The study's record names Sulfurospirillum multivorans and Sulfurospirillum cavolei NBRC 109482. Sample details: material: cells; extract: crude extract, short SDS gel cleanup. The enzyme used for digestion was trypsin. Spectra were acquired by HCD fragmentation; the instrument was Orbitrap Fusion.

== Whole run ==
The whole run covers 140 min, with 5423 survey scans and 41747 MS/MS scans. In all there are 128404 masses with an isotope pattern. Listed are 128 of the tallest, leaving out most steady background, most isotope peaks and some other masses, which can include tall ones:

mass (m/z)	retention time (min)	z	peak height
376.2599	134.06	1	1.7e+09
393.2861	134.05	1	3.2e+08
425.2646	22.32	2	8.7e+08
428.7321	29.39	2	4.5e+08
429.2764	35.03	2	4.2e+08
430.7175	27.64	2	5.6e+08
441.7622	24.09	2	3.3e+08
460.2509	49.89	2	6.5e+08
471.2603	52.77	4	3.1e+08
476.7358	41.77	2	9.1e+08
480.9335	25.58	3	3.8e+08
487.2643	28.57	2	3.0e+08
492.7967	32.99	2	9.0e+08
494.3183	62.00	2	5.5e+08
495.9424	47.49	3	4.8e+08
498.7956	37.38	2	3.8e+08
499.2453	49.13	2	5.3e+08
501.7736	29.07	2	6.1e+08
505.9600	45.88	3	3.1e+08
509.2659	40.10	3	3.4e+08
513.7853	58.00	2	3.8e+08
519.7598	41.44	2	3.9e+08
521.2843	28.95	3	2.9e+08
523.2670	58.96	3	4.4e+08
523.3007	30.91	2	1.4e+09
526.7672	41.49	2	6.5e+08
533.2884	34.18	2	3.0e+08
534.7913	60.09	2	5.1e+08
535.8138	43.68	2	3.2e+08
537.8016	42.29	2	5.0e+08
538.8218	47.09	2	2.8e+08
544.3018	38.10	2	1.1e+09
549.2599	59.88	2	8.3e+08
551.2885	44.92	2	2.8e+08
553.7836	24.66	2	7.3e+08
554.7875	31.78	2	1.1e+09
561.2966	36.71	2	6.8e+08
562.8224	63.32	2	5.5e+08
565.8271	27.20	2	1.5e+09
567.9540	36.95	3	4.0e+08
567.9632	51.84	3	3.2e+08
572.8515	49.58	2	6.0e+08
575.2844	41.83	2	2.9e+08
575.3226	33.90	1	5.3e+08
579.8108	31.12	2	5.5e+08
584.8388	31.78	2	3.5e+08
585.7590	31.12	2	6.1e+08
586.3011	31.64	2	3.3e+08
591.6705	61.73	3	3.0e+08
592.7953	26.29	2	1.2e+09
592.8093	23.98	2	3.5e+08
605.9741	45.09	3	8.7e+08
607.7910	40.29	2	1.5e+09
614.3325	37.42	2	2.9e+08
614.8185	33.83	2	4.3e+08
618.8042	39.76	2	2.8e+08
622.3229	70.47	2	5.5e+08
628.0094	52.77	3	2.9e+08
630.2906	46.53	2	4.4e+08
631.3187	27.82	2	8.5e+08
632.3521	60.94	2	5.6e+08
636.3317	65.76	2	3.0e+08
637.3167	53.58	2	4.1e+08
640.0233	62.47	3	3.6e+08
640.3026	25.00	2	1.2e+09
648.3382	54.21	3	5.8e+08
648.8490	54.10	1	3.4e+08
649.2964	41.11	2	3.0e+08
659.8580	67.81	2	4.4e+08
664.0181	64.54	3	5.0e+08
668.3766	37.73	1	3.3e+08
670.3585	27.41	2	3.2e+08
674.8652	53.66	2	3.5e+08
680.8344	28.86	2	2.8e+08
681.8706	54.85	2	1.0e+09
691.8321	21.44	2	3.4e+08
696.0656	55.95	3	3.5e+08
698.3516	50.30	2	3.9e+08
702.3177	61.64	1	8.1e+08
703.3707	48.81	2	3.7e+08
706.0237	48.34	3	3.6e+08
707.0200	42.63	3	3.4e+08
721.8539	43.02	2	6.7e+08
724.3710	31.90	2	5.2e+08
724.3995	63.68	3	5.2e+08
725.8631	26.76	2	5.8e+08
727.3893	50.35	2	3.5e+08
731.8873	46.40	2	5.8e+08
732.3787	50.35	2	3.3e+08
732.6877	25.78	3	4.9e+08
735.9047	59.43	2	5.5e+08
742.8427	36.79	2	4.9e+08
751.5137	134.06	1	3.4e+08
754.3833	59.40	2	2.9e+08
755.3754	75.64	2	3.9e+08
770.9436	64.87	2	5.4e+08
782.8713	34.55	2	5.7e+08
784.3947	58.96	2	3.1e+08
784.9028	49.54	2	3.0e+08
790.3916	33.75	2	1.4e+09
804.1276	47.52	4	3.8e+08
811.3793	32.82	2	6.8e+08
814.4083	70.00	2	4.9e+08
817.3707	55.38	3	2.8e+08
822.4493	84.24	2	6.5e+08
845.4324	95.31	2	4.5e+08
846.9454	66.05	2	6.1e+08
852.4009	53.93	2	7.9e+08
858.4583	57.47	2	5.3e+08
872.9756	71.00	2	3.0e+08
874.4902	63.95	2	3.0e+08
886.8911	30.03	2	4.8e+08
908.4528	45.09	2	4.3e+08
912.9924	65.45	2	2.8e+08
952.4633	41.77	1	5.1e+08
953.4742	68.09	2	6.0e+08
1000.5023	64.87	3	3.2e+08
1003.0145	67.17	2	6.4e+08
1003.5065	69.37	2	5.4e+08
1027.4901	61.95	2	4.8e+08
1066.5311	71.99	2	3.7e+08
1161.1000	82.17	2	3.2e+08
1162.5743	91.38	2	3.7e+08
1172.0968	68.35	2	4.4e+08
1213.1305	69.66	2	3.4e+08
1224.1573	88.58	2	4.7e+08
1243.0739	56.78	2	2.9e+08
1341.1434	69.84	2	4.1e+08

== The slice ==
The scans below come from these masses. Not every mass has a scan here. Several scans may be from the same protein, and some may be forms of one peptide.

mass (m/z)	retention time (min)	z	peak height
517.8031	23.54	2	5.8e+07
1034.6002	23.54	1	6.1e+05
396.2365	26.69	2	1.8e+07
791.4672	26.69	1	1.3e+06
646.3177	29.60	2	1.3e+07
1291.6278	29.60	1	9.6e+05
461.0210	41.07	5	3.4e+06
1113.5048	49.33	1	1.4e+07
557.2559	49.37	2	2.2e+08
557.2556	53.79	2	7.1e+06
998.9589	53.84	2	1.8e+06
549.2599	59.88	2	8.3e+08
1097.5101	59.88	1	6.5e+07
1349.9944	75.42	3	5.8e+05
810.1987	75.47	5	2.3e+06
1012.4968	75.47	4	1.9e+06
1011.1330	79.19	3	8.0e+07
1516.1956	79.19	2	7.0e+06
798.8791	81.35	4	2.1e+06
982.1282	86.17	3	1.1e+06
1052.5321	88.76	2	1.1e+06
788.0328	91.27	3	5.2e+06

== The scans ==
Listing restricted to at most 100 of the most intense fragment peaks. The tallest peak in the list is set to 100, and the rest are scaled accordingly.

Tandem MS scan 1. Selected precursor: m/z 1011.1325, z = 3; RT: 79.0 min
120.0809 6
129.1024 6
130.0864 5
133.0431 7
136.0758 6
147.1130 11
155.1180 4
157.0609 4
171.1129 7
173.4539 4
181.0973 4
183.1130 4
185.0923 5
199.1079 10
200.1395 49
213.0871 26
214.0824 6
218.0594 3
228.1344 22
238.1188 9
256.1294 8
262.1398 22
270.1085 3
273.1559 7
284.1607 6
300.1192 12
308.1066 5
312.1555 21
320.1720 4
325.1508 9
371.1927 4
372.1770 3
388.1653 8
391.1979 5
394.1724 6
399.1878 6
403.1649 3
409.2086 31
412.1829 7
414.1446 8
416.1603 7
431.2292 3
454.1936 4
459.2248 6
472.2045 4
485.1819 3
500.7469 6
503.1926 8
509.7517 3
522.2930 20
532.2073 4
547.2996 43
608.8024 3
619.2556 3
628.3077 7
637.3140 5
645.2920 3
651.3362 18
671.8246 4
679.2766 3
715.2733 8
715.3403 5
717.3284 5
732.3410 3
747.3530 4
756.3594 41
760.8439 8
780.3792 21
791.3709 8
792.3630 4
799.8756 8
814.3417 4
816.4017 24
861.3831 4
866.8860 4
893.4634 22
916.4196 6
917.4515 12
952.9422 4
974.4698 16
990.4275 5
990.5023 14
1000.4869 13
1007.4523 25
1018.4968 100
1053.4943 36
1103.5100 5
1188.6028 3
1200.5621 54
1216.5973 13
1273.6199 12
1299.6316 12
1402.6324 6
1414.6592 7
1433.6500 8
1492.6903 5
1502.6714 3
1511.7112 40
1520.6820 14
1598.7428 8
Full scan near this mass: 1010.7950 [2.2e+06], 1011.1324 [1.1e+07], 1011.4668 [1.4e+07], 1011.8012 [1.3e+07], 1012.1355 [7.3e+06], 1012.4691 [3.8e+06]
Interpretation: NIYRPGDTTPTGC[+57.0215]SPDVFC[+57.0215]LEELFDK
ID confidence: 99%
Alternatives: none
Annotation: b9 at 1018.4968, y9 at 1200.5621, a2 at 200.1395, b4 at 547.2996, y12++ at 756.3594, y12 at 1511.7112, y8 at 1053.4943, y3 at 409.2086, PD internal at 213.0871, y17++ at 1007.4523, b7 at 816.4017, b2 at 228.1344, y7 at 893.4634, y2 at 262.1398, y6 at 780.3792, PDV internal at 312.1555, y4 at 522.2930, y5 at 651.3362, a9 at 990.5023, b14 at 1520.6820, b9-H2O at 1000.4869, b11 at 1216.5973, SPD internal at 300.1192, b8 at 917.4515, b12 at 1273.6199, y10 at 1299.6316, y1 at 147.1130, TP internal at 199.1079, PTG-H2O internal at 238.1188, y13++ at 799.8756, b13 at 1433.6500, b14++ at 760.8439, PTGC[+57.0215]S internal at 503.1926, PTG internal at 256.1294, y13 at 1598.7428, PTGC[+57.0215] internal at 416.1603, y11 at 1414.6592, TP-CO internal at 171.1129, b12-H2O++ at 628.3077, C(cam) immonium at 133.0431, SPDV internal at 399.1878, Y immonium at 136.0758, y24++ at 1402.6324, b17++ at 916.4196, F immonium at 120.0809, b8++ at 459.2248, b9-H2O++ at 500.7469, y1-H2O at 129.1024, b13++ at 717.3284, b3 at 391.1979, y1-NH3 at 130.0864, SP internal at 185.0923, FC[+57.0215] internal at 308.1066, b12++ at 637.3140, a14 at 1492.6903, YR internal at 320.1720, TP-H2O internal at 181.0973, b16++ at 866.8860, C[+57.0215]LEE internal at 532.2073, PGDTT internal at 472.2045, y12-H2O++ at 747.3530, b14-H2O at 1502.6714, LEE internal at 372.1770, b9++ at 509.7517, a11 at 1188.6028, PGD internal at 270.1085, GC[+57.0215] internal at 218.0594, b11++ at 608.8024, PDVFC[+57.0215] internal at 619.2556, C[+57.0215]LE internal at 403.1649, PDVFC[+57.0215]L internal at 732.3410

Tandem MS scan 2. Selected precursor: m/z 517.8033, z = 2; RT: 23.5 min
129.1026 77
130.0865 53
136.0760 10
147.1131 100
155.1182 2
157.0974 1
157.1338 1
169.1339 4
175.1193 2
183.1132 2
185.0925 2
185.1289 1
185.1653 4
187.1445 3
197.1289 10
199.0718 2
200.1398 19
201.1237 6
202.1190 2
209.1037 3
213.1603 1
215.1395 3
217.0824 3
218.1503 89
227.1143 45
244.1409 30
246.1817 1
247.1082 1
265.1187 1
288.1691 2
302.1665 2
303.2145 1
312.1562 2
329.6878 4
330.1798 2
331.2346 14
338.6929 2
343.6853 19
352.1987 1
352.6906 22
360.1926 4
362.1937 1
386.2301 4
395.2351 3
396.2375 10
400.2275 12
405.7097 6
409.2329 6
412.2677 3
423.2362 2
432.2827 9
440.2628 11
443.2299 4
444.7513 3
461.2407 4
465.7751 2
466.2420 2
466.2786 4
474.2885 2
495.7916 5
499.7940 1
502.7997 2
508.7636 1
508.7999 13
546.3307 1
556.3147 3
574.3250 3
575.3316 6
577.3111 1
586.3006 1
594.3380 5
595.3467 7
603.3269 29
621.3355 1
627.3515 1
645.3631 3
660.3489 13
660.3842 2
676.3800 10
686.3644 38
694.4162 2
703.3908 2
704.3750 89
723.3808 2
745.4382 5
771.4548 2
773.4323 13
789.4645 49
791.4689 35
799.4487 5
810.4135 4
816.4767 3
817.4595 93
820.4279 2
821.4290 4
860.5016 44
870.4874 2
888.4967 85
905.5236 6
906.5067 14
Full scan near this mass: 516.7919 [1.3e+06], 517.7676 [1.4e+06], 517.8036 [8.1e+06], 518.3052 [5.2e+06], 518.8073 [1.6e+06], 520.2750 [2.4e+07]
Interpretation: SRPVYTLAK
ID confidence: 99%
Alternatives: none
Annotation: y1 at 147.1131, b7 at 817.4595, b6 at 704.3750, y2 at 218.1503, b8 at 888.4967, y1-H2O at 129.1026, y1-NH3 at 130.0865, a7 at 789.4645, b2-NH3 at 227.1143, a8 at 860.5016, b6-H2O at 686.3644, y7 at 791.4689, b2 at 244.1409, b5 at 603.3269, b6++ at 352.6906, b6-H2O++ at 343.6853, y2-H2O at 200.1398, y3 at 331.2346, precursor-H2O++ at 508.7999, b7-H2O++ at 400.2275, b4 at 440.2628, y7++ at 396.2375, PV internal at 197.1289, Y immonium at 136.0760, a6 at 676.3800, y4 at 432.2827, y5 at 595.3467, y2-NH3 at 201.1237, a5 at 575.3316, b7++ at 409.2329, b7-H2O at 799.4487, PV-CO internal at 169.1339, PVY internal at 360.1926, PVYT internal at 461.2407, TL internal at 215.1395, a4 at 412.2677, TL-CO internal at 187.1445, b8++ at 444.7513, PVYTLA internal at 645.3631, PVYTL internal at 574.3250, b8-H2O at 870.4874, b5++ at 302.1665, b4-NH3 at 423.2362, y8-NH3++ at 465.7751, y8++ at 474.2885, y6 at 694.4162, LA-CO internal at 157.1338, LA internal at 185.1289, b5-NH3 at 586.3006, YT internal at 265.1187, YT-H2O internal at 247.1082

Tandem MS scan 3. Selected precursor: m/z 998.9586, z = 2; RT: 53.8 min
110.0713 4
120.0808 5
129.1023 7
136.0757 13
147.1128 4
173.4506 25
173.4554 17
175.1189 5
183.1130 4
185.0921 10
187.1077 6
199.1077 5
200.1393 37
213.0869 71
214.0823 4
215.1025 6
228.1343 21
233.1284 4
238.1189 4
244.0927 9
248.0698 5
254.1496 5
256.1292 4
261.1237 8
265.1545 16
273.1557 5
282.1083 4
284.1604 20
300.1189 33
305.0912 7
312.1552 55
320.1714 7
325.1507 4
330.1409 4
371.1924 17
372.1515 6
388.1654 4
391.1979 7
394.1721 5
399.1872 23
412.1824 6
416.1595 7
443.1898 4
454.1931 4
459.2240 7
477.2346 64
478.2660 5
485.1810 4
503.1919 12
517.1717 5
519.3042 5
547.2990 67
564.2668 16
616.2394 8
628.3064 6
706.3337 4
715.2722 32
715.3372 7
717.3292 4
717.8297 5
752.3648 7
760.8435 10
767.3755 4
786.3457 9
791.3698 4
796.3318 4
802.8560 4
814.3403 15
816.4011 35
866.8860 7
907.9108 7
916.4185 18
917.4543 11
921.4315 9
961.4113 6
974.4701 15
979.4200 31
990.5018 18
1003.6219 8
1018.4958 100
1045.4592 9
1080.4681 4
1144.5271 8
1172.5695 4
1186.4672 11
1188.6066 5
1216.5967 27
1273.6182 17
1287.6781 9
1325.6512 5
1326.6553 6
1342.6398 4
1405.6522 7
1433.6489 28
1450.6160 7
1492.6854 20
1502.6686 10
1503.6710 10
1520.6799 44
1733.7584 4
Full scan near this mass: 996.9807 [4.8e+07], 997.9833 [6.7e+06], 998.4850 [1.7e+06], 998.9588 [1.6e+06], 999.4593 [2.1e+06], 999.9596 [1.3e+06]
Against scan 1, this peptide measures about 1034.47 Da lighter. The peaks in common include scan 1's b11, b12, b13, b13++, b14, b14++, b16++ and b17++. Shifted by that mass: that scan's y10 to 265.1545 (y2 here), y12 to 477.2346 (y4 here), y13 to 564.2668 (y5 here).
Interpretation: NIYRPGDTTPTGC[+57.0215]SPDVF
ID confidence: 99%
Alternatives: none
Annotation: b9 at 1018.4958, PD internal at 213.0869, b4 at 547.2990, y4 at 477.2346, PDV internal at 312.1552, b14 at 1520.6799, a2 at 200.1393, b7 at 816.4011, SPD internal at 300.1189, y9 at 979.4200, b13 at 1433.6489, b11 at 1216.5967, SPDV internal at 399.1872, b2 at 228.1343, a14 at 1492.6854, a9 at 990.5018, b17++ at 916.4185, b12 at 1273.6182, y5 at 564.2668, y2 at 265.1545, Y immonium at 136.0757, PTGC[+57.0215]S internal at 503.1919, b8 at 917.4543, SP internal at 185.0921, b14-H2O isotope at 1503.6710, b14++ at 760.8435, b14-H2O at 1502.6686, b16++ at 866.8860, y14 at 1450.6160, YR internal at 320.1714, PTGC[+57.0215] internal at 416.1595, GC[+57.0215]S internal at 305.0912, y4-H2O at 459.2240, b17-NH3++ at 907.9108, b3 at 391.1979, a13 at 1405.6522, DV-CO internal at 187.1077, b12-H2O++ at 628.3064, y9-H2O at 961.4113, DV internal at 215.1025, a4 at 519.3042, a11 at 1188.6066, C[+57.0215]S internal at 248.0698, F immonium at 120.0808, TP internal at 199.1077, b13++ isotope at 717.8297, PTG-H2O internal at 238.1189, y10 at 1080.4681, b13++ at 717.3292, SPD-H2O internal at 282.1083, PTG internal at 256.1292

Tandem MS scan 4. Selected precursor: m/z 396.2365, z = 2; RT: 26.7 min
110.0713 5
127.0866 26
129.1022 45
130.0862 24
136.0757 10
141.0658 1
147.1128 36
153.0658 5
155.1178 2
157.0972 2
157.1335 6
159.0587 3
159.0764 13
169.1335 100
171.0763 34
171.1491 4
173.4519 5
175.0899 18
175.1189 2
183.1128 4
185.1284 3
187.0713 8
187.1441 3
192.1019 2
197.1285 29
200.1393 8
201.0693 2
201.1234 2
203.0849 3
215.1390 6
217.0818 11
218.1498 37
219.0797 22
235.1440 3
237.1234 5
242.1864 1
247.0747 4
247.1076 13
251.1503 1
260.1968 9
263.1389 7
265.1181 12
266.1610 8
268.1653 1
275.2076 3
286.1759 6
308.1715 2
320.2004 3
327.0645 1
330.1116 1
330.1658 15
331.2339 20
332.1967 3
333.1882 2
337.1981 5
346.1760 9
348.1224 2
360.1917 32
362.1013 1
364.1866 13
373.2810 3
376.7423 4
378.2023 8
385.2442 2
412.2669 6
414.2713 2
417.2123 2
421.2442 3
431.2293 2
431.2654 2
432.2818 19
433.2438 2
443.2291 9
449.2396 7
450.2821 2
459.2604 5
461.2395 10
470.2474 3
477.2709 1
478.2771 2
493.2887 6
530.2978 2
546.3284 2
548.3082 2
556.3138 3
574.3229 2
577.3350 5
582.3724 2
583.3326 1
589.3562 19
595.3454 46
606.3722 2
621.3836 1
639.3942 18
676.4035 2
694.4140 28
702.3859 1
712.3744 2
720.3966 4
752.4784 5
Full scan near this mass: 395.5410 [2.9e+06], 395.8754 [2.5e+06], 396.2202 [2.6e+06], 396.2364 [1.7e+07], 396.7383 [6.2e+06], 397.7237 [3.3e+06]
Compared with scan 2, the neutral mass is about 243.13 Da lighter. Shared peaks include that scan's y1, y2, y3, y4, y5 and y6. Moved by the same mass: scan 2's b4 to 197.1285 (b2 here), b5 to 360.1917 (b3 here), b6 to 461.2395 (b4 here), b7 to 574.3229 (b5 here).
Interpretation: PVYTLAK
ID confidence: 99%
Alternatives: none
Annotation: a2 at 169.1335, y5 at 595.3454, y1-H2O at 129.1022, y2 at 218.1498, y1 at 147.1128, b3 at 360.1917, b2 at 197.1285, y6 at 694.4140, y1-NH3 at 130.0862, y3 at 331.2339, y4 at 432.2818, VYT internal at 364.1866, YT-H2O internal at 247.1076, YT internal at 265.1181, Y immonium at 136.0757, b4 at 461.2395, VYT-H2O internal at 346.1760, b4-H2O at 443.2291, y2-H2O at 200.1393, YTL internal at 378.2023, YTLA internal at 449.2396, VY internal at 263.1389, LA-CO internal at 157.1335, TLA internal at 286.1759, TL internal at 215.1390, y5-H2O at 577.3350, YT-CO internal at 237.1234, VY-CO internal at 235.1440, TL-CO internal at 187.1441, b5-H2O at 556.3138, LA internal at 185.1284, a3 at 332.1967, y6-H2O at 676.4035, a5 at 546.3284, a4 at 433.2438, y2-NH3 at 201.1234, y4-H2O at 414.2713, b5 at 574.3229, TLA-H2O internal at 268.1653, VYTL internal at 477.2709

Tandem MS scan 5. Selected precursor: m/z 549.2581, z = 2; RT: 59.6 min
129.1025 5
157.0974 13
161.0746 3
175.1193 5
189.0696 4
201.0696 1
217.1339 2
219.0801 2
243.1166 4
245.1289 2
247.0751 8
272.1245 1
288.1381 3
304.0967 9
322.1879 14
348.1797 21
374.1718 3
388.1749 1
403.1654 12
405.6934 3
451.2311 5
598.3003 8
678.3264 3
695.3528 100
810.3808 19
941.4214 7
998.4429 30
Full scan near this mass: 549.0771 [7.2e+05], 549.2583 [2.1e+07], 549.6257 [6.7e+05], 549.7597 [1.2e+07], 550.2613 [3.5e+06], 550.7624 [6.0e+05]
Interpretation: VGMDPFEFR
ID confidence: 99%
Alternatives: none
Annotation: y5 at 695.3528, y8 at 998.4429, y5++ at 348.1797, y6 at 810.3808, y2 at 322.1879, b2 at 157.0974, b4 at 403.1654, GMD internal at 304.0967, MD internal at 247.0751, y4 at 598.3003, y7 at 941.4214, a2 at 129.1025, y1 at 175.1193, y3 at 451.2311, GM internal at 189.0696, b3 at 288.1381, GM-CO internal at 161.0746, y6++ at 405.6934, y5-NH3 at 678.3264, PFE internal at 374.1718, MD-CO internal at 219.0801, PF-CO internal at 217.1339, PF internal at 245.1289

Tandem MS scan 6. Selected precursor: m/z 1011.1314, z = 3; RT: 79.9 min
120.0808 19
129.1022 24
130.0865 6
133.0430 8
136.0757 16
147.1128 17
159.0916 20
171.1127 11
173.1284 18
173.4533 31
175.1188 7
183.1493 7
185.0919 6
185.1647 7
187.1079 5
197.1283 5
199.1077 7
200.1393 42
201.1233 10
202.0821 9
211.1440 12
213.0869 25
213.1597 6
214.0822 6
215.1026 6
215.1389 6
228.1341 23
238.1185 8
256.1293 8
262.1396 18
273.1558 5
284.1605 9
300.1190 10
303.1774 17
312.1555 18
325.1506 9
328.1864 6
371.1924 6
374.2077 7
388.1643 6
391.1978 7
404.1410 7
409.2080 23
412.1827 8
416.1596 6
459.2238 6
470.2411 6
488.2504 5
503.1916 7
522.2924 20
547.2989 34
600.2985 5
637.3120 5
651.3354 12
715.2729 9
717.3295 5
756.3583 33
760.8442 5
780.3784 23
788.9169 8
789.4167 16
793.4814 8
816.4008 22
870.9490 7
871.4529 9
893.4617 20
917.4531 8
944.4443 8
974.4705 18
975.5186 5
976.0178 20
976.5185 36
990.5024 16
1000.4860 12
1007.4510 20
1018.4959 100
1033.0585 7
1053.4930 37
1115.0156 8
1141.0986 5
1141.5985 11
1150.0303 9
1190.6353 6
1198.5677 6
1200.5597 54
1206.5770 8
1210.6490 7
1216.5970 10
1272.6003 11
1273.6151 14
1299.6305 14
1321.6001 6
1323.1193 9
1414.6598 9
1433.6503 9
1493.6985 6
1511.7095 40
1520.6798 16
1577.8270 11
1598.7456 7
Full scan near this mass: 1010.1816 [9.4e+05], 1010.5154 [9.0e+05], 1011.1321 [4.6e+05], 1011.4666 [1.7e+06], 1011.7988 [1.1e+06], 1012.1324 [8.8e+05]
The same precursor as scan 1. Shared peaks include that scan's y8, y9, y10, y11, y12, y12++, y13 and y17++.
Interpretation: NIYRPGDTTPTGC[+57.0215]SPDVFC[+57.0215]LEELFDK
ID confidence: 99%
Alternatives: none
Annotation: b9 at 1018.4959, y9 at 1200.5597, a2 at 200.1393, y12 at 1511.7095, y8 at 1053.4930, b4 at 547.2989, y12++ at 756.3583, PD internal at 213.0869, y1-H2O at 129.1022, y3 at 409.2080, y6 at 780.3784, b2 at 228.1341, b7 at 816.4008, y4 at 522.2924, y7 at 893.4617, y17++ at 1007.4510, F immonium at 120.0808, y2 at 262.1396, PDV internal at 312.1555, y1 at 147.1128, b14 at 1520.6798, Y immonium at 136.0757, a9 at 990.5024, b12 at 1273.6151, y10 at 1299.6305, y5 at 651.3354, b9-H2O at 1000.4860, TP-CO internal at 171.1127, b11 at 1216.5970, SPD internal at 300.1190, y11 at 1414.6598, b13 at 1433.6503, b8 at 917.4531, PTG internal at 256.1293, C(cam) immonium at 133.0430, PTG-H2O internal at 238.1185, PTGC[+57.0215]S internal at 503.1916, y13 at 1598.7456, TP internal at 199.1077, b3 at 391.1978, y12-H2O at 1493.6985, y1-NH3 at 130.0865, SP internal at 185.0919, b8++ at 459.2238, PTGC[+57.0215] internal at 416.1596, DV internal at 215.1026, DV-CO internal at 187.1079, b12++ at 637.3120, b13++ at 717.3295, b14++ at 760.8442

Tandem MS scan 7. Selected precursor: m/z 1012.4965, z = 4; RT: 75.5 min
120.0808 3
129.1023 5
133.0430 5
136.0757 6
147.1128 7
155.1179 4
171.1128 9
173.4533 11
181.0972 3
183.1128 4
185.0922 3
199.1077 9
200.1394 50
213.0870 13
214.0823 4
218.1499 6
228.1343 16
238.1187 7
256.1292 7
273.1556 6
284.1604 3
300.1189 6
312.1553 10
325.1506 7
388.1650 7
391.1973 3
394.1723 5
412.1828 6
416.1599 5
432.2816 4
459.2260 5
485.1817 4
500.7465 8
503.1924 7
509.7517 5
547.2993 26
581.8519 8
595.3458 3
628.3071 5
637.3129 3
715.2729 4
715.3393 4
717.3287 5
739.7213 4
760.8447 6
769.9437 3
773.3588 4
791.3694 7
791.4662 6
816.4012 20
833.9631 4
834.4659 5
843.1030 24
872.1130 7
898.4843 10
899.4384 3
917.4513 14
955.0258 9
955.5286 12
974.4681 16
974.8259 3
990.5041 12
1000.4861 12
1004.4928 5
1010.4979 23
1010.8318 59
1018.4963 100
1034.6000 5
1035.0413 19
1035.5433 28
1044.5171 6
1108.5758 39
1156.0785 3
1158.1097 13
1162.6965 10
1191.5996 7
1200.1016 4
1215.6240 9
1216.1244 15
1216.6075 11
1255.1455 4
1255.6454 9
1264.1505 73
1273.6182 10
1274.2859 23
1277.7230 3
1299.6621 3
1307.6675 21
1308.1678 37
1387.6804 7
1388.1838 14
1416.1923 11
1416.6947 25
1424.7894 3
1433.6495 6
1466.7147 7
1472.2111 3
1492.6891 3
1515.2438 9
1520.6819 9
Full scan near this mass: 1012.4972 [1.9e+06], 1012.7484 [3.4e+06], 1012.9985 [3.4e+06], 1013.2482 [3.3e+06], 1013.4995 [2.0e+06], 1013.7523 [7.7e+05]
Relative to scan 1, the neutral mass is about 1015.58 Da heavier. Shared peaks include scan 1's b11, b12, b12++, b13, b13++, b14, b14++ and y1. Shifted by that mass, divided by the ion's charge: scan 1's y2 to 1277.7230 (y11 here), y3 to 1424.7894 (y12 here), y12++ to 1264.1505 (y21++ here), y13++ to 1307.6675 (y22++ here), y17++ to 1515.2438 (y26++ here).
Interpretation: NIYRPGDTTPTGC[+57.0215]SPDVFC[+57.0215]LEELFDKSRPVYTLAK
ID confidence: 99%
Alternatives: none
Annotation: b9 at 1018.4963, y21++ at 1264.1505, y26+++ isotope at 1010.8318, a2 at 200.1394, y18++ at 1108.5758, y22++ isotope at 1308.1678, y17++ isotope at 1035.5433, b4 at 547.2993, y24++ isotope at 1416.6947, y21+++ at 843.1030, y26+++ at 1010.4979, y22++ at 1307.6675, b7 at 816.4012, y17++ at 1035.0413, b2 at 228.1343, y20++ isotope at 1216.1244, y23++ isotope at 1388.1838, b8 at 917.4513, y19++ at 1158.1097, PD internal at 213.0870, a9 at 990.5041, y16++ isotope at 955.5286, b9-H2O at 1000.4861, y24++ at 1416.1923, b11 at 1216.6075, PDV internal at 312.1553, y15++ at 898.4843, b12 at 1273.6182, y10 at 1162.6965, TP-CO internal at 171.1128, y26++ at 1515.2438, y16++ at 955.0258, TP internal at 199.1077, y20++ at 1215.6240, b14 at 1520.6819, y21-NH3++ at 1255.6454, b9-H2O++ at 500.7465, y10++ at 581.8519, y23++ at 1387.6804, y22+++ at 872.1130, PTGC[+57.0215]S internal at 503.1924, y1 at 147.1128, PTG internal at 256.1292, y25++ at 1466.7147, PTG-H2O internal at 238.1187, y7 at 791.4662, SPD internal at 300.1189, y2 at 218.1499, Y immonium at 136.0757, b14++ at 760.8447, b13 at 1433.6495, b12-H2O++ at 628.3071, y1-H2O at 129.1023, y14++ isotope at 834.4659, PTGC[+57.0215] internal at 416.1599, b8++ at 459.2260, b9++ at 509.7517, C(cam) immonium at 133.0430, b13++ at 717.3287, y9 at 1034.6000, y21-H2O++ at 1255.1455, y14++ at 833.9631, y4 at 432.2816, y5 at 595.3458, SP internal at 185.0922, y12 at 1424.7894, a14 at 1492.6891, b12++ at 637.3129, y11 at 1277.7230, b8-H2O at 899.4384, F immonium at 120.0808, b3 at 391.1973, TP-H2O internal at 181.0972

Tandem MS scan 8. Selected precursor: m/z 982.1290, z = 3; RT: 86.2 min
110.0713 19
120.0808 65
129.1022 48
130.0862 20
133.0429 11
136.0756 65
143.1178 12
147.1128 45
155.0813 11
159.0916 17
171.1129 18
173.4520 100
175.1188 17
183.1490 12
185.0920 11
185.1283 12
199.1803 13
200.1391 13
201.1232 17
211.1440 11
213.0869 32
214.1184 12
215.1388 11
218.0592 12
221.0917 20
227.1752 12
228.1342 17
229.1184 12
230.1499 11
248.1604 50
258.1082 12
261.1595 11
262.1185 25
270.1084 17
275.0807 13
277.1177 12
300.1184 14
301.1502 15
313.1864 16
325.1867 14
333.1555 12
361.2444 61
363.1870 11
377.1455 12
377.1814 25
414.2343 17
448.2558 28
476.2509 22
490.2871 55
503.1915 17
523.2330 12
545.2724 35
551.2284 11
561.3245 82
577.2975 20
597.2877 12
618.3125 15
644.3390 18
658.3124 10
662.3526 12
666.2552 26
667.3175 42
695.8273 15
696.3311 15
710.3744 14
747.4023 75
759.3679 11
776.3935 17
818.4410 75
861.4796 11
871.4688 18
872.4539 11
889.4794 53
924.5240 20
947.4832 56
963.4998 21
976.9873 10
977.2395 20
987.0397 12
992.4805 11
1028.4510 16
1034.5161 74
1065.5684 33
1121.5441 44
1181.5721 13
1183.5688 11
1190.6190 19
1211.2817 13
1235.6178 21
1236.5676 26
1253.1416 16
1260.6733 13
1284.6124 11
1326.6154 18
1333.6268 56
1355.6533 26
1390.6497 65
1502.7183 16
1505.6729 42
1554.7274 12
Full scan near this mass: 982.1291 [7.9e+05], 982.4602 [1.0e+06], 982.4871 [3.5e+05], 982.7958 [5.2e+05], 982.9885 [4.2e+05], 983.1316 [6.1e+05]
Interpretation: YGVGVSVNIYGC[+57.0215]GLDGPDSSEAWAELTK
ID confidence: 99%
Alternatives: none
Annotation: y5 at 561.3245, y7 at 818.4410, y6 at 747.4023, y9 at 1034.5161, y13 at 1390.6497, Y immonium at 136.0756, y3 at 361.2444, y8 at 947.4832, y12 at 1333.6268, y4 at 490.2871, b9 at 889.4794, y2 at 248.1604, y1-H2O at 129.1022, y1 at 147.1128, y10 at 1121.5441, y14 at 1505.6729, y12++ at 667.3175, b6-H2O at 545.2724, PD internal at 213.0869, a5 at 448.2558, y11 at 1236.5676, b4 at 377.1814, b5 at 476.2509, b2 at 221.0917, y1-NH3 at 130.0862, b7-H2O at 644.3390, b13 at 1326.6154, b9-H2O at 871.4688, GL internal at 171.1129, NI internal at 228.1342, W immonium at 159.0916, DGP internal at 270.1084, SVNI internal at 414.2343, LD-CO internal at 201.1232, b8 at 776.3935, GVGV internal at 313.1864, y19++ at 1028.4510, SVN internal at 301.1502, y13++ isotope at 696.3311, y13++ at 695.8273, PDS internal at 300.1184, GC[+57.0215]G internal at 275.0807, NI-CO internal at 200.1391, LD internal at 229.1184, GC[+57.0215] internal at 218.0592, GL-CO internal at 143.1178, b7 at 662.3526, b15 at 1554.7274, VN internal at 214.1184, C(cam) immonium at 133.0429, y2-H2O at 230.1499, LT internal at 215.1388, PD-CO internal at 185.0920, GP internal at 155.0813, b9-NH3 at 872.4539, a9 at 861.4796, b8-NH3 at 759.3679, y12-H2O++ at 658.3124

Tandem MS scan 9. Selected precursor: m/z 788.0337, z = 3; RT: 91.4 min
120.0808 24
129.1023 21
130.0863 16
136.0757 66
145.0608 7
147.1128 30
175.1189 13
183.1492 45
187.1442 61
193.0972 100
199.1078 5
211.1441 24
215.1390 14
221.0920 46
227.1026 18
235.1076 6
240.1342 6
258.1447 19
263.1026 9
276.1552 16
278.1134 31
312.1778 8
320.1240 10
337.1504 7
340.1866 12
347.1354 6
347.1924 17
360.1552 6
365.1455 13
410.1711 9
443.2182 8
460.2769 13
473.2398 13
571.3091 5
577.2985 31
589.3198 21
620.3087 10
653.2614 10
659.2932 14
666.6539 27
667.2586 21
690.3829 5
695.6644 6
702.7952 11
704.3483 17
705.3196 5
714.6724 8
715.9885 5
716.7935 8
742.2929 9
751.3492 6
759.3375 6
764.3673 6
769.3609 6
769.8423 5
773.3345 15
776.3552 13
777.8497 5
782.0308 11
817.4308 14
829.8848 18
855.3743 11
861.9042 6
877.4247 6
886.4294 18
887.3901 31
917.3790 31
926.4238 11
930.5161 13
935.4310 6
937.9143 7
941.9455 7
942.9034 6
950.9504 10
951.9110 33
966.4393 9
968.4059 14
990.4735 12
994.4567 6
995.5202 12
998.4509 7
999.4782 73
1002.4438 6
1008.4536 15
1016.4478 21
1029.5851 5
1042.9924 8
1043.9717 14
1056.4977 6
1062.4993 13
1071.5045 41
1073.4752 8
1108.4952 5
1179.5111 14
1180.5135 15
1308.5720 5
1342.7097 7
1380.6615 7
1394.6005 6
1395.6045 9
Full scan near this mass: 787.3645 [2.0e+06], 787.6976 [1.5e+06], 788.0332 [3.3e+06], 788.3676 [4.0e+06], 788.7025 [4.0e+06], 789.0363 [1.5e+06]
Interpretation: GYGSPEIMFPSEVLIDELAEK with a calcium ion in place of two protons (+37.947 Da) (unlocalised)
ID confidence: 90%
Alternatives: none
Annotation: a2 at 193.0972, y17++ at 999.4782, Y immonium at 136.0757, b2 at 221.0920, y19++ at 1071.5045, b3 at 278.1134, y1 at 147.1128, F immonium at 120.0808, y5 at 589.3198, y1-H2O at 129.1023, y2-H2O at 258.1447, y15++ at 886.4294, y14++ at 829.8848, PE internal at 227.1026, y3 at 347.1924, y6 at 704.3483, y1-NH3 at 130.0863, y2 at 276.1552, y7 at 817.4308, y4 at 460.2769, y8 at 930.5161, b4 at 365.1455, y19-H2O++ at 1062.4993, PEI internal at 340.1866, y17-H2O++ at 990.4735, precursor-H2O+++ at 782.0308, y16++ at 950.9504, y18++ at 1042.9924, y19+++ at 714.6724, a4 at 337.1504, y12 at 1380.6615, GS internal at 145.0608, y16-H2O++ at 941.9455, b4-H2O at 347.1354, y13++ at 764.3673, y18+++ at 695.6644, y15-H2O++ at 877.4247, y9 at 1029.5851, PE-CO internal at 199.1078, y5-H2O at 571.3091

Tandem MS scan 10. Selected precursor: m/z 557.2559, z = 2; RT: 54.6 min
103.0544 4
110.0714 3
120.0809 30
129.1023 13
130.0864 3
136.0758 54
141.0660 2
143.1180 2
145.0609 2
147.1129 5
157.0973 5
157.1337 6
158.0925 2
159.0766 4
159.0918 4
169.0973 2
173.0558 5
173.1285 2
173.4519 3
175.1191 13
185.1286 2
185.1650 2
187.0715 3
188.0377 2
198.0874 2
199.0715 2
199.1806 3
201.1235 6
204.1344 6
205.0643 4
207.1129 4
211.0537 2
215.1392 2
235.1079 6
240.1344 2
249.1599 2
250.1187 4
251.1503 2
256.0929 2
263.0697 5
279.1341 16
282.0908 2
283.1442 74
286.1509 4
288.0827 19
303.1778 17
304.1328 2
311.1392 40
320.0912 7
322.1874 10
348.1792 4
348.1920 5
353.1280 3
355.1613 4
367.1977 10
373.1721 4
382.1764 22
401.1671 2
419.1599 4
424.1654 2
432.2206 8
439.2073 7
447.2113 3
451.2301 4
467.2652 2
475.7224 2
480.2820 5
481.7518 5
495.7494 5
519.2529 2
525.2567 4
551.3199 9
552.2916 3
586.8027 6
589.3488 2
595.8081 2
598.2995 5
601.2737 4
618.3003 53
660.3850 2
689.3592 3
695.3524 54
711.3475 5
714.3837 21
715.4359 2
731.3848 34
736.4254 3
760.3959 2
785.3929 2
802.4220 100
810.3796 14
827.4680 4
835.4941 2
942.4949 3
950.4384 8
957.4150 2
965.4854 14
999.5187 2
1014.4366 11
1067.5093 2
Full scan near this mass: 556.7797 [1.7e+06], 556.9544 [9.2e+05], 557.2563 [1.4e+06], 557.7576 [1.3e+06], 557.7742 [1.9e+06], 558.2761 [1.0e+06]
Compared with scan 5, this peptide measures about 16.00 Da heavier. Shared peaks include scan 5's b2, y1, y2, y3, y4, y5, y5++ and y6. Moved by the same mass: scan 5's b3 to 304.1328, b4 to 419.1599, y7 to 957.4150, y8 to 1014.4366.
Interpretation: VGM[+15.9949]DPFEFR
ID confidence: 99%
Alternatives: none
Annotation: y5 at 695.3524, F immonium at 120.0809, y6 at 810.3796, a2 at 129.1023, y1 at 175.1191, y8 at 1014.4366, y2 at 322.1874, y8-CH4SO at 950.4384, b2 at 157.0973, y4 at 598.2995, b4 at 419.1599, precursor-CH4SO++ at 525.2567, y5++ at 348.1792, y3 at 451.2301, b4-CH4SO at 355.1613, b3 at 304.1328, y7 at 957.4150, y1-NH3 at 158.0925, b3-CH4SO at 240.1344
Looks chimeric with: FYAIWEQR (2+, m/z 556.78): y2 at 303.1778, b2 at 311.1392, b3 at 382.1764, y3 at 432.2206, y4 at 618.3003, y5 at 731.3848, y6 at 802.4220, y7 at 965.4854

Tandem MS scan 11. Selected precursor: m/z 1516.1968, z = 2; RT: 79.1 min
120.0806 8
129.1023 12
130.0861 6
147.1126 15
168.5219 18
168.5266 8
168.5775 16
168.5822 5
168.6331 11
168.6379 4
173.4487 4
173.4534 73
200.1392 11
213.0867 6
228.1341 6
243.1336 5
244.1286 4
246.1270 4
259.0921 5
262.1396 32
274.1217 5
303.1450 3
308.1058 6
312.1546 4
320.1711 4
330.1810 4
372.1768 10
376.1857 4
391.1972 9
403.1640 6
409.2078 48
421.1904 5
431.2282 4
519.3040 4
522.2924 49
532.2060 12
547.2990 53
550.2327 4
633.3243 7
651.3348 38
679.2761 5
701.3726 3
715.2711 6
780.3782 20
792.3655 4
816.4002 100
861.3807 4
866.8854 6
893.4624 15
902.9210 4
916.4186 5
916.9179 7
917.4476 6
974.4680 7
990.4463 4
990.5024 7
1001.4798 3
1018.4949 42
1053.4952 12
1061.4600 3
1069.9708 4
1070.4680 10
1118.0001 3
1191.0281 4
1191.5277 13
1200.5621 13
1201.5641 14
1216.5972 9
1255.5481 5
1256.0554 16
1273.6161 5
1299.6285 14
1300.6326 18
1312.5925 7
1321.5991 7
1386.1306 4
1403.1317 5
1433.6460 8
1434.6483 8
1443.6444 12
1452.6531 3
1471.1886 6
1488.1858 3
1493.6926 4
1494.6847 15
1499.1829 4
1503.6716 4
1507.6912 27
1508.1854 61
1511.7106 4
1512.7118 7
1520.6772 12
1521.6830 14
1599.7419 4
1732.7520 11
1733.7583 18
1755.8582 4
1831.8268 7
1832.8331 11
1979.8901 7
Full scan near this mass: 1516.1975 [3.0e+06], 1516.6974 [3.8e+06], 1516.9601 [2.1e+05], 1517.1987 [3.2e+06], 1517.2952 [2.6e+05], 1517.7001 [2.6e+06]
Same neutral mass as scan 1, in a different charge state and at about the same time. Shared peaks include scan 1's y4, y5, y6, y7, y8, y9, y10 and y12.
Interpretation: NIYRPGDTTPTGC[+57.0215]SPDVFC[+57.0215]LEELFDK
ID confidence: 99%
Alternatives: none
Annotation: b7 at 816.4002, precursor-NH3++ isotope at 1508.1854, b4 at 547.2990, y4 at 522.2924, y3 at 409.2078, b9 at 1018.4949, y5 at 651.3348, y2 at 262.1396, precursor-NH3++ at 1507.6912, y6 at 780.3782, y10 isotope at 1300.6326, b16 isotope at 1733.7583, y12-NH3 at 1494.6847, y1 at 147.1126, y7 at 893.4624, b14 isotope at 1521.6830, y9 isotope at 1201.5641, y10 at 1299.6285, y9 at 1200.5621, y1-H2O at 129.1023, y8 at 1053.4952, C[+57.0215]LEE internal at 532.2060, b14 at 1520.6772, a2 at 200.1392, b16 at 1732.7520, b17 isotope at 1832.8331, LEE internal at 372.1768, b19++ isotope at 1070.4680, b11 at 1216.5972, b3 at 391.1972, b13 isotope at 1434.6483, b13 at 1433.6460, F immonium at 120.0806, b17++ isotope at 916.9179, y12 isotope at 1512.7118, b17 at 1831.8268, y23-NH3++ at 1312.5925, y5-H2O at 633.3243, a9 at 990.5024, C[+57.0215]LE internal at 403.1640, b8 at 917.4476, y1-NH3 at 130.0861, PD internal at 213.0867, FC[+57.0215] internal at 308.1058, b2 at 228.1341, b16++ at 866.8854, FC[+57.0215]L internal at 421.1904, C[+57.0215]L internal at 274.1217, b12 at 1273.6161, b22++ at 1255.5481, b17++ at 916.4186, EE internal at 259.0921, LE internal at 243.1336, y12 at 1511.7106, PDV internal at 312.1546, C[+57.0215]L-CO internal at 246.1270, FC[+57.0215]LE internal at 550.2327, y2-H2O at 244.1286, b19++ at 1069.9708, b21++ at 1191.0281, YR internal at 320.1711, a4 at 519.3040, y12-H2O at 1493.6926, LFD internal at 376.1857, b20-NH3++ at 1118.0001, b6 at 701.3726, b19-NH3++ at 1061.4600

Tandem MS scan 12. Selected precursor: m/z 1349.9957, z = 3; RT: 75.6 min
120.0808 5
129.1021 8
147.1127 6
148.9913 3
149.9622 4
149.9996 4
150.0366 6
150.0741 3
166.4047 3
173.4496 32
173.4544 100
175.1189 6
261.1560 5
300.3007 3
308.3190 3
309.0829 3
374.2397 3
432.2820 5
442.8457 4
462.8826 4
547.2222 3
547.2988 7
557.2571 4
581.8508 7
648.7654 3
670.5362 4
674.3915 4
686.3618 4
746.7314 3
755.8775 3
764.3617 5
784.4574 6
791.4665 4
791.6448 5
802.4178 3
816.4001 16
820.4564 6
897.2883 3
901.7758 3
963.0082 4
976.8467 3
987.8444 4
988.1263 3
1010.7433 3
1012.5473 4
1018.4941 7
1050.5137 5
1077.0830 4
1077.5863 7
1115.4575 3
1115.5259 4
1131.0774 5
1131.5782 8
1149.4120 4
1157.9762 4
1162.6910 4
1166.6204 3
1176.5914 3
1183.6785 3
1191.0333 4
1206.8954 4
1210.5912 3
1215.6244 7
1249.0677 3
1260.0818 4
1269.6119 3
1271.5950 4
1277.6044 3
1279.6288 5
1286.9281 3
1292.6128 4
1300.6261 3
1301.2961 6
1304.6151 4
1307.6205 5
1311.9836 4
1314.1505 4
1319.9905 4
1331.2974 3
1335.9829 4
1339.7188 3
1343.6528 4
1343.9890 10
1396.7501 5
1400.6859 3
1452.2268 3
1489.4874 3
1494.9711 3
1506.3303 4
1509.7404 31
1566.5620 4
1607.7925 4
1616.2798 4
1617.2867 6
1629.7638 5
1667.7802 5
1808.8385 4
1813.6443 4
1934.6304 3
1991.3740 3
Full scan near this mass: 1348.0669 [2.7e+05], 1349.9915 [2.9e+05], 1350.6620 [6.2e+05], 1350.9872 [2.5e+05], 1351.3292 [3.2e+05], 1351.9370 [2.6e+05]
Interpretation: NIYRPGDTTPTGC[+57.0215]SPDVFC[+57.0215]LEELFDKSRPVYTLAK as its M+1 isotope
ID confidence: 90%
Alternatives: none
Annotation: b7 at 816.4001, precursor-NH3+++ at 1343.9890, y1-H2O at 129.1021, b4 at 547.2988, y20++ at 1215.6244, y10++ at 581.8508, b9 at 1018.4941, y1 at 147.1127, F immonium at 120.0808, y4 at 432.2820, y7 at 791.4665, y10 at 1162.6910, y28++ at 1616.2798, precursor-H2O+++ at 1343.6528, b21++ at 1191.0333

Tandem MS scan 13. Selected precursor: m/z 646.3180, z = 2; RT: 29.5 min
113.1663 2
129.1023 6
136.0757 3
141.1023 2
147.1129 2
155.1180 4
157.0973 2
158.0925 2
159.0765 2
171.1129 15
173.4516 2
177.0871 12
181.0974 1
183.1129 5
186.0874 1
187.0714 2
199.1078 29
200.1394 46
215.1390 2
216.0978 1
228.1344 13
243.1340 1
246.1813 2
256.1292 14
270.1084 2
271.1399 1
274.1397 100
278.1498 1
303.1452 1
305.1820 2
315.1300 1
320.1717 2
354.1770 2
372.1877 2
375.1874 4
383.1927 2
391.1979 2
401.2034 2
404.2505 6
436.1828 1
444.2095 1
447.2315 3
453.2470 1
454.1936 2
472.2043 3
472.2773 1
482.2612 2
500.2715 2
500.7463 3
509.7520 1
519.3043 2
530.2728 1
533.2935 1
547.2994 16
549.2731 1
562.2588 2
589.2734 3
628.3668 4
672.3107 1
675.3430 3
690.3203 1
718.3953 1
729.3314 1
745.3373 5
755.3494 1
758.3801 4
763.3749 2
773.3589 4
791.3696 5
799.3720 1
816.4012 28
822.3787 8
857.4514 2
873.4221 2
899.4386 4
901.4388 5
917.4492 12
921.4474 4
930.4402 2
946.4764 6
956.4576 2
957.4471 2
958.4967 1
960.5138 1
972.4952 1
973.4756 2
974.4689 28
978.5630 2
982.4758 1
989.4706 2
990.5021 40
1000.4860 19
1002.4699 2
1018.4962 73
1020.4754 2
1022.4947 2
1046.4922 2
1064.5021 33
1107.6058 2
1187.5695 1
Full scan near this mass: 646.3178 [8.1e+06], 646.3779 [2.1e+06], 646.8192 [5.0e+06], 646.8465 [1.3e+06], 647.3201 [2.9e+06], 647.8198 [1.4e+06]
Compared with scan 3, this peptide measures about 705.28 Da lighter. The peaks in common include scan 3's b2, b3, b4, b7, b8 and b9. Shifted by that mass: scan 3's y9 to 274.1397 (y3 here), y10 to 375.1874 (y4 here), y14 to 745.3373 (y8 here).
Interpretation: NIYRPGDTTPTG
ID confidence: 99%
Alternatives: none
Annotation: y3 at 274.1397, b9 at 1018.4962, a2 at 200.1394, a9 at 990.5021, y10 at 1064.5021, TP internal at 199.1078, b7 at 816.4012, b9-H2O at 1000.4860, b4 at 547.2994, TP-CO internal at 171.1129, y3-H2O at 256.1292, b2 at 228.1344, y2 at 177.0871, b8 at 917.4492, y9 at 901.4388, y8 at 745.3373, y4 at 375.1874, b8-H2O at 899.4386, Y immonium at 136.0757, PGDTT internal at 472.2043, b9-H2O++ at 500.7463, TTPT internal at 401.2034, PGD internal at 270.1084, y10-H2O at 1046.4922, b3 at 391.1979, y2-H2O at 159.0765, YR internal at 320.1717, a4 at 519.3043, TP-H2O internal at 181.0974, b4-NH3 at 530.2728, b7-NH3 at 799.3720, b10-H2O++ at 549.2731, b9++ at 509.7520

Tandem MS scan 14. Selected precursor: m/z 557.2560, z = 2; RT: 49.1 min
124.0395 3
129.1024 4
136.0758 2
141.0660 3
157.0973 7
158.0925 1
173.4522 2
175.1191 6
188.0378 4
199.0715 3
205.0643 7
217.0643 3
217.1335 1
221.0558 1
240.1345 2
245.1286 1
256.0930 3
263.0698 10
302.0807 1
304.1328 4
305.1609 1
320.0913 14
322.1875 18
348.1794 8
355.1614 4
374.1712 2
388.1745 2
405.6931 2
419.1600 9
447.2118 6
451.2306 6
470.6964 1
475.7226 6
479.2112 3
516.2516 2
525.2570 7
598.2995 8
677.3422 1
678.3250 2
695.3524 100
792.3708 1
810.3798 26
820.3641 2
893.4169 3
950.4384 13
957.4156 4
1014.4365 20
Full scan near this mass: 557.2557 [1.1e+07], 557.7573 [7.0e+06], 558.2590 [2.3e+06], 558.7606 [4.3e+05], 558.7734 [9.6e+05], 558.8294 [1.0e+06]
Same precursor as scan 10, but 6 min earlier. Shared peaks include that scan's y2, y3, y4, y5, y5++, y6, y7 and y8.
Interpretation: VGM[+15.9949]DPFEFR
ID confidence: 99%
Alternatives: none
Annotation: y5 at 695.3524, y6 at 810.3798, y8 at 1014.4365, y2 at 322.1875, GM[+15.9949]D internal at 320.0913, y8-CH4SO at 950.4384, M[+15.9949]D internal at 263.0698, b4 at 419.1600, y5++ at 348.1794, y4 at 598.2995, GM[+15.9949] internal at 205.0643, precursor-CH4SO++ at 525.2570, b2 at 157.0973, y7-CH4SO++ at 447.2118, y3 at 451.2306, y1 at 175.1191, y7 at 957.4156, b3 at 304.1328, a2 at 129.1024, b4-CH4SO at 355.1614, y7-CH4SO at 893.4169, y7++ at 479.2112, PFE internal at 374.1712, y5-NH3 at 678.3250, b3-CH4SO at 240.1345, y6++ at 405.6931, PF internal at 245.1286, y5-H2O at 677.3422, y7-NH3++ at 470.6964, y1-NH3 at 158.0925, PF-CO internal at 217.1335, y6-H2O at 792.3708, y2-NH3 at 305.1609

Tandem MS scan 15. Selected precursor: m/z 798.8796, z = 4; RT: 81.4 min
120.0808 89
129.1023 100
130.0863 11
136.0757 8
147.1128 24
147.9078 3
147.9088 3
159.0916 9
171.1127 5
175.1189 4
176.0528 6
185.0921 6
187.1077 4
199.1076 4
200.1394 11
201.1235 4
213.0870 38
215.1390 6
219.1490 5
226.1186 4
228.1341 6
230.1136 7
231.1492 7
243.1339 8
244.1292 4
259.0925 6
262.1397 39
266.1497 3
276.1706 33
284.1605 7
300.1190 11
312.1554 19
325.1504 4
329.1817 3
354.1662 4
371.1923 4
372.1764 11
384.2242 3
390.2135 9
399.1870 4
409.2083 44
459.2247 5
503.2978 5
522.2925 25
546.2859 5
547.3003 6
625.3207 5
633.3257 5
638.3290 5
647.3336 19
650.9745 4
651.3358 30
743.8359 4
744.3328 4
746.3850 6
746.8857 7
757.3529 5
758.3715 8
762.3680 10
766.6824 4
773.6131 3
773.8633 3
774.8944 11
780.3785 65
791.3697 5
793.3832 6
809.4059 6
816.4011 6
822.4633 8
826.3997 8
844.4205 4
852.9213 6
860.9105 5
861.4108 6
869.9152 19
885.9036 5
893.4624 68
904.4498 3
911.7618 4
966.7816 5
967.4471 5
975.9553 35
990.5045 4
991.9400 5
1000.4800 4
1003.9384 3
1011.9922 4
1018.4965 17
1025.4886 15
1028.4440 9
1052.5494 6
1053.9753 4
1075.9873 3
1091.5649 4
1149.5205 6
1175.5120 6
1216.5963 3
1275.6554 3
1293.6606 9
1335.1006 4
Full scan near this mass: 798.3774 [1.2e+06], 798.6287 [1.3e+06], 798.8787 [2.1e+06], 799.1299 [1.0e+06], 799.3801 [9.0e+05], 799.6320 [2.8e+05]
Against scan 11, the neutral mass is about 161.11 Da heavier. Shared peaks include scan 11's y1, y2, y3, y4, y5, y6 and y7.
Interpretation: FKNIYRPGDTTPTGCSPDVFCLEELFDK
ID confidence: 99%
Alternatives: none
Annotation: y1-H2O at 129.1023, F immonium at 120.0808, y7 at 893.4624, y6 at 780.3785, y3 at 409.2083, y2 at 262.1397, PD internal at 213.0870, b18++ at 975.9553, b2 at 276.1706, y5 at 651.3358, y4 at 522.2925, y1 at 147.1128, PDV internal at 312.1554, b11++ at 647.3336, b16++ at 869.9152, b19++ at 1025.4886, b14++ at 774.8944, SPD internal at 300.1190, LEE internal at 372.1764, NI-CO internal at 200.1394, y1-NH3 at 130.0863, y6-H2O at 762.3680, b11 at 1293.6606, b3 at 390.2135, LE internal at 243.1339, b6 at 822.4633, b15++ at 826.3997, Y immonium at 136.0757, b13++ isotope at 746.8857, b13++ at 746.3850, LE-CO internal at 215.1390, SP internal at 185.0921, NI internal at 228.1341, NIYR internal at 547.3003, EE internal at 259.0925, b16-H2O++ isotope at 861.4108, b11-H2O++ at 638.3290, b4 at 503.2978, y5-H2O at 633.3257, b9++ at 546.2859, b16-H2O++ at 860.9105, b18-NH3++ at 967.4471, PDVF internal at 459.2247, y18-H2O++ at 991.9400, TP-CO internal at 171.1127, SPDV internal at 399.1870, b9 at 1091.5649, y2-H2O at 244.1292, LEE-H2O internal at 354.1662, TP internal at 199.1076, b18+++ at 650.9745, b11-H2O at 1275.6554

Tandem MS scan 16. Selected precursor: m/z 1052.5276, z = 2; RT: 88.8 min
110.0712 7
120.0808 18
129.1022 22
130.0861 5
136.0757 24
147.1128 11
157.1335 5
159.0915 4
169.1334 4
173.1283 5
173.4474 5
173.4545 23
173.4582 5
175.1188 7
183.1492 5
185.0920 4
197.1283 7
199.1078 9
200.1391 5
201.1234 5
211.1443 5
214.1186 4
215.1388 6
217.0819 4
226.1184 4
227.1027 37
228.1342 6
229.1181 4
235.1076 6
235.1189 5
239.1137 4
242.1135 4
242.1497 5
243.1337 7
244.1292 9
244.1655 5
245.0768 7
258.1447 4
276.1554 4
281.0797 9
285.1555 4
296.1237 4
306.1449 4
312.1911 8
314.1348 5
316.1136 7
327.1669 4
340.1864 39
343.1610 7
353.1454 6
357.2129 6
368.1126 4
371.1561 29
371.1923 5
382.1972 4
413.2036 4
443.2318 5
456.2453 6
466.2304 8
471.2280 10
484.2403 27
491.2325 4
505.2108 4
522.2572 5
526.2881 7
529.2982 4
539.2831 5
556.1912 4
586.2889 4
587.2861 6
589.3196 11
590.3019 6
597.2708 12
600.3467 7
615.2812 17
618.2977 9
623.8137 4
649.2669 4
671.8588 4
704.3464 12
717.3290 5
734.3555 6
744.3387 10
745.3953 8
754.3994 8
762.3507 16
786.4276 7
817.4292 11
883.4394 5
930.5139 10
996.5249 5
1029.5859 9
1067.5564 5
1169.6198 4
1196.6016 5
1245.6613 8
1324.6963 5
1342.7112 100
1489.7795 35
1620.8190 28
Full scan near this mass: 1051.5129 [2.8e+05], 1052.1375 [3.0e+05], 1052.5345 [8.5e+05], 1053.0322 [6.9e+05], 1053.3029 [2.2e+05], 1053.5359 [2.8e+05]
Against scan 9, this peptide measures about 258.04 Da lighter. Recurring here: that scan's y1, y2, y5, y6, y7, y8 and y9.
Interpretation: GSPEIMFPSEVLIDELAEK
ID confidence: 99%
Alternatives: none
Annotation: y12 at 1342.7112, PEI internal at 340.1864, PE internal at 227.1027, y13 at 1489.7795, b4 at 371.1561, y14 at 1620.8190, b5 at 484.2403, y1-H2O at 129.1022, F immonium at 120.0808, b6 at 615.2812, b7 at 762.3507, b6-H2O at 597.2708, y6 at 704.3464, y7 at 817.4292, y5 at 589.3196, y1 at 147.1128, b7-H2O at 744.3387, y8 at 930.5139, PEIM internal at 471.2280, y9 at 1029.5859, PEIMF internal at 618.2977, PE-CO internal at 199.1078, y13++ at 745.3953, b5-H2O at 466.2304, y11 at 1245.6613, DE internal at 245.0768, EI internal at 243.1337, a4 at 343.1610, PSEVL internal at 526.2881, a5 at 456.2453, a6 at 587.2861, EI-CO internal at 215.1388, a7 at 734.3555, b4-H2O at 353.1454, y1-NH3 at 130.0861, SPE internal at 314.1348, EV-CO internal at 201.1234, y12-H2O at 1324.6963, SE internal at 217.0819, y2-H2O at 258.1447, a3 at 214.1186, y2 at 276.1554, y12++ at 671.8588, EV internal at 229.1181, b3 at 242.1135, SP internal at 185.0920, PSEV internal at 413.2036, SPE-H2O internal at 296.1237

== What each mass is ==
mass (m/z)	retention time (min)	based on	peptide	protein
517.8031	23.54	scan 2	SRPVYTLAK	Aldehyde oxidoreductase (A0AA86AMD8)
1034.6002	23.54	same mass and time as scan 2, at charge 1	SRPVYTLAK	Aldehyde oxidoreductase (A0AA86AMD8)
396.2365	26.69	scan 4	PVYTLAK	Aldehyde oxidoreductase (A0AA86AMD8)
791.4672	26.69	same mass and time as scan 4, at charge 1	PVYTLAK	Aldehyde oxidoreductase (A0AA86AMD8)
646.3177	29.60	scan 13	NIYRPGDTTPTG	Aldehyde oxidoreductase (A0AA86AMD8)
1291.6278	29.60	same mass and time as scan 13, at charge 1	NIYRPGDTTPTG	Aldehyde oxidoreductase (A0AA86AMD8)
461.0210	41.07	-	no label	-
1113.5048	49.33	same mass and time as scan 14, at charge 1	VGM[+15.9949]DPFEFR	Aldehyde oxidoreductase (A0AA86AMD8)
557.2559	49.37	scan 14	VGM[+15.9949]DPFEFR	Aldehyde oxidoreductase (A0AA86AMD8)
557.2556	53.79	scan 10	VGM[+15.9949]DPFEFR	Aldehyde oxidoreductase (A0AA86AMD8)
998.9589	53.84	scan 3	NIYRPGDTTPTGC[+57.0215]SPDVF	Aldehyde oxidoreductase (A0AA86AMD8)
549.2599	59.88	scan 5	VGMDPFEFR	Aldehyde oxidoreductase (A0AA86AMD8)
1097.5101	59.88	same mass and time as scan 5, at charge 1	VGMDPFEFR	Aldehyde oxidoreductase (A0AA86AMD8)
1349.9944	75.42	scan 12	NIYRPGDTTPTGC[+57.0215]SPDVFC[+57.0215]LEELFDKSRPVYTLAK as its M+1 isotope	Aldehyde oxidoreductase (A0AA86AMD8)
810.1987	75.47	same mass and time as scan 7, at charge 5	NIYRPGDTTPTGC[+57.0215]SPDVFC[+57.0215]LEELFDKSRPVYTLAK	Aldehyde oxidoreductase (A0AA86AMD8)
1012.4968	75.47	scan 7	NIYRPGDTTPTGC[+57.0215]SPDVFC[+57.0215]LEELFDKSRPVYTLAK	Aldehyde oxidoreductase (A0AA86AMD8)
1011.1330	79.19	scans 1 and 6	NIYRPGDTTPTGC[+57.0215]SPDVFC[+57.0215]LEELFDK	Aldehyde oxidoreductase (A0AA86AMD8)
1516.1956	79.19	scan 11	NIYRPGDTTPTGC[+57.0215]SPDVFC[+57.0215]LEELFDK	Aldehyde oxidoreductase (A0AA86AMD8)
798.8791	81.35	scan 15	FKNIYRPGDTTPTGCSPDVFCLEELFDK	Aldehyde oxidoreductase (A0AA86AMD8)
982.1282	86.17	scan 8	YGVGVSVNIYGC[+57.0215]GLDGPDSSEAWAELTK	Aldehyde oxidoreductase (A0AA86AMD8)
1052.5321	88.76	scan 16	GSPEIMFPSEVLIDELAEK	Aldehyde oxidoreductase (A0AA86AMD8)
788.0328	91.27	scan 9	GYGSPEIMFPSEVLIDELAEK and a calcium ion in place of two protons (+37.947 Da), position not fixed by the fragments	Aldehyde oxidoreductase (A0AA86AMD8)

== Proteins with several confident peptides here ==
- Scans 1, 2, 3, 4, 5, 6, 7, 8, 9, 10, 11, 12, 13, 14, 15 and 16: 11 peptides of Aldehyde oxidoreductase (SMUL_2101, A0AA86AMD8). These scans cover residues 533-599 and 615-642 of its 906 residues.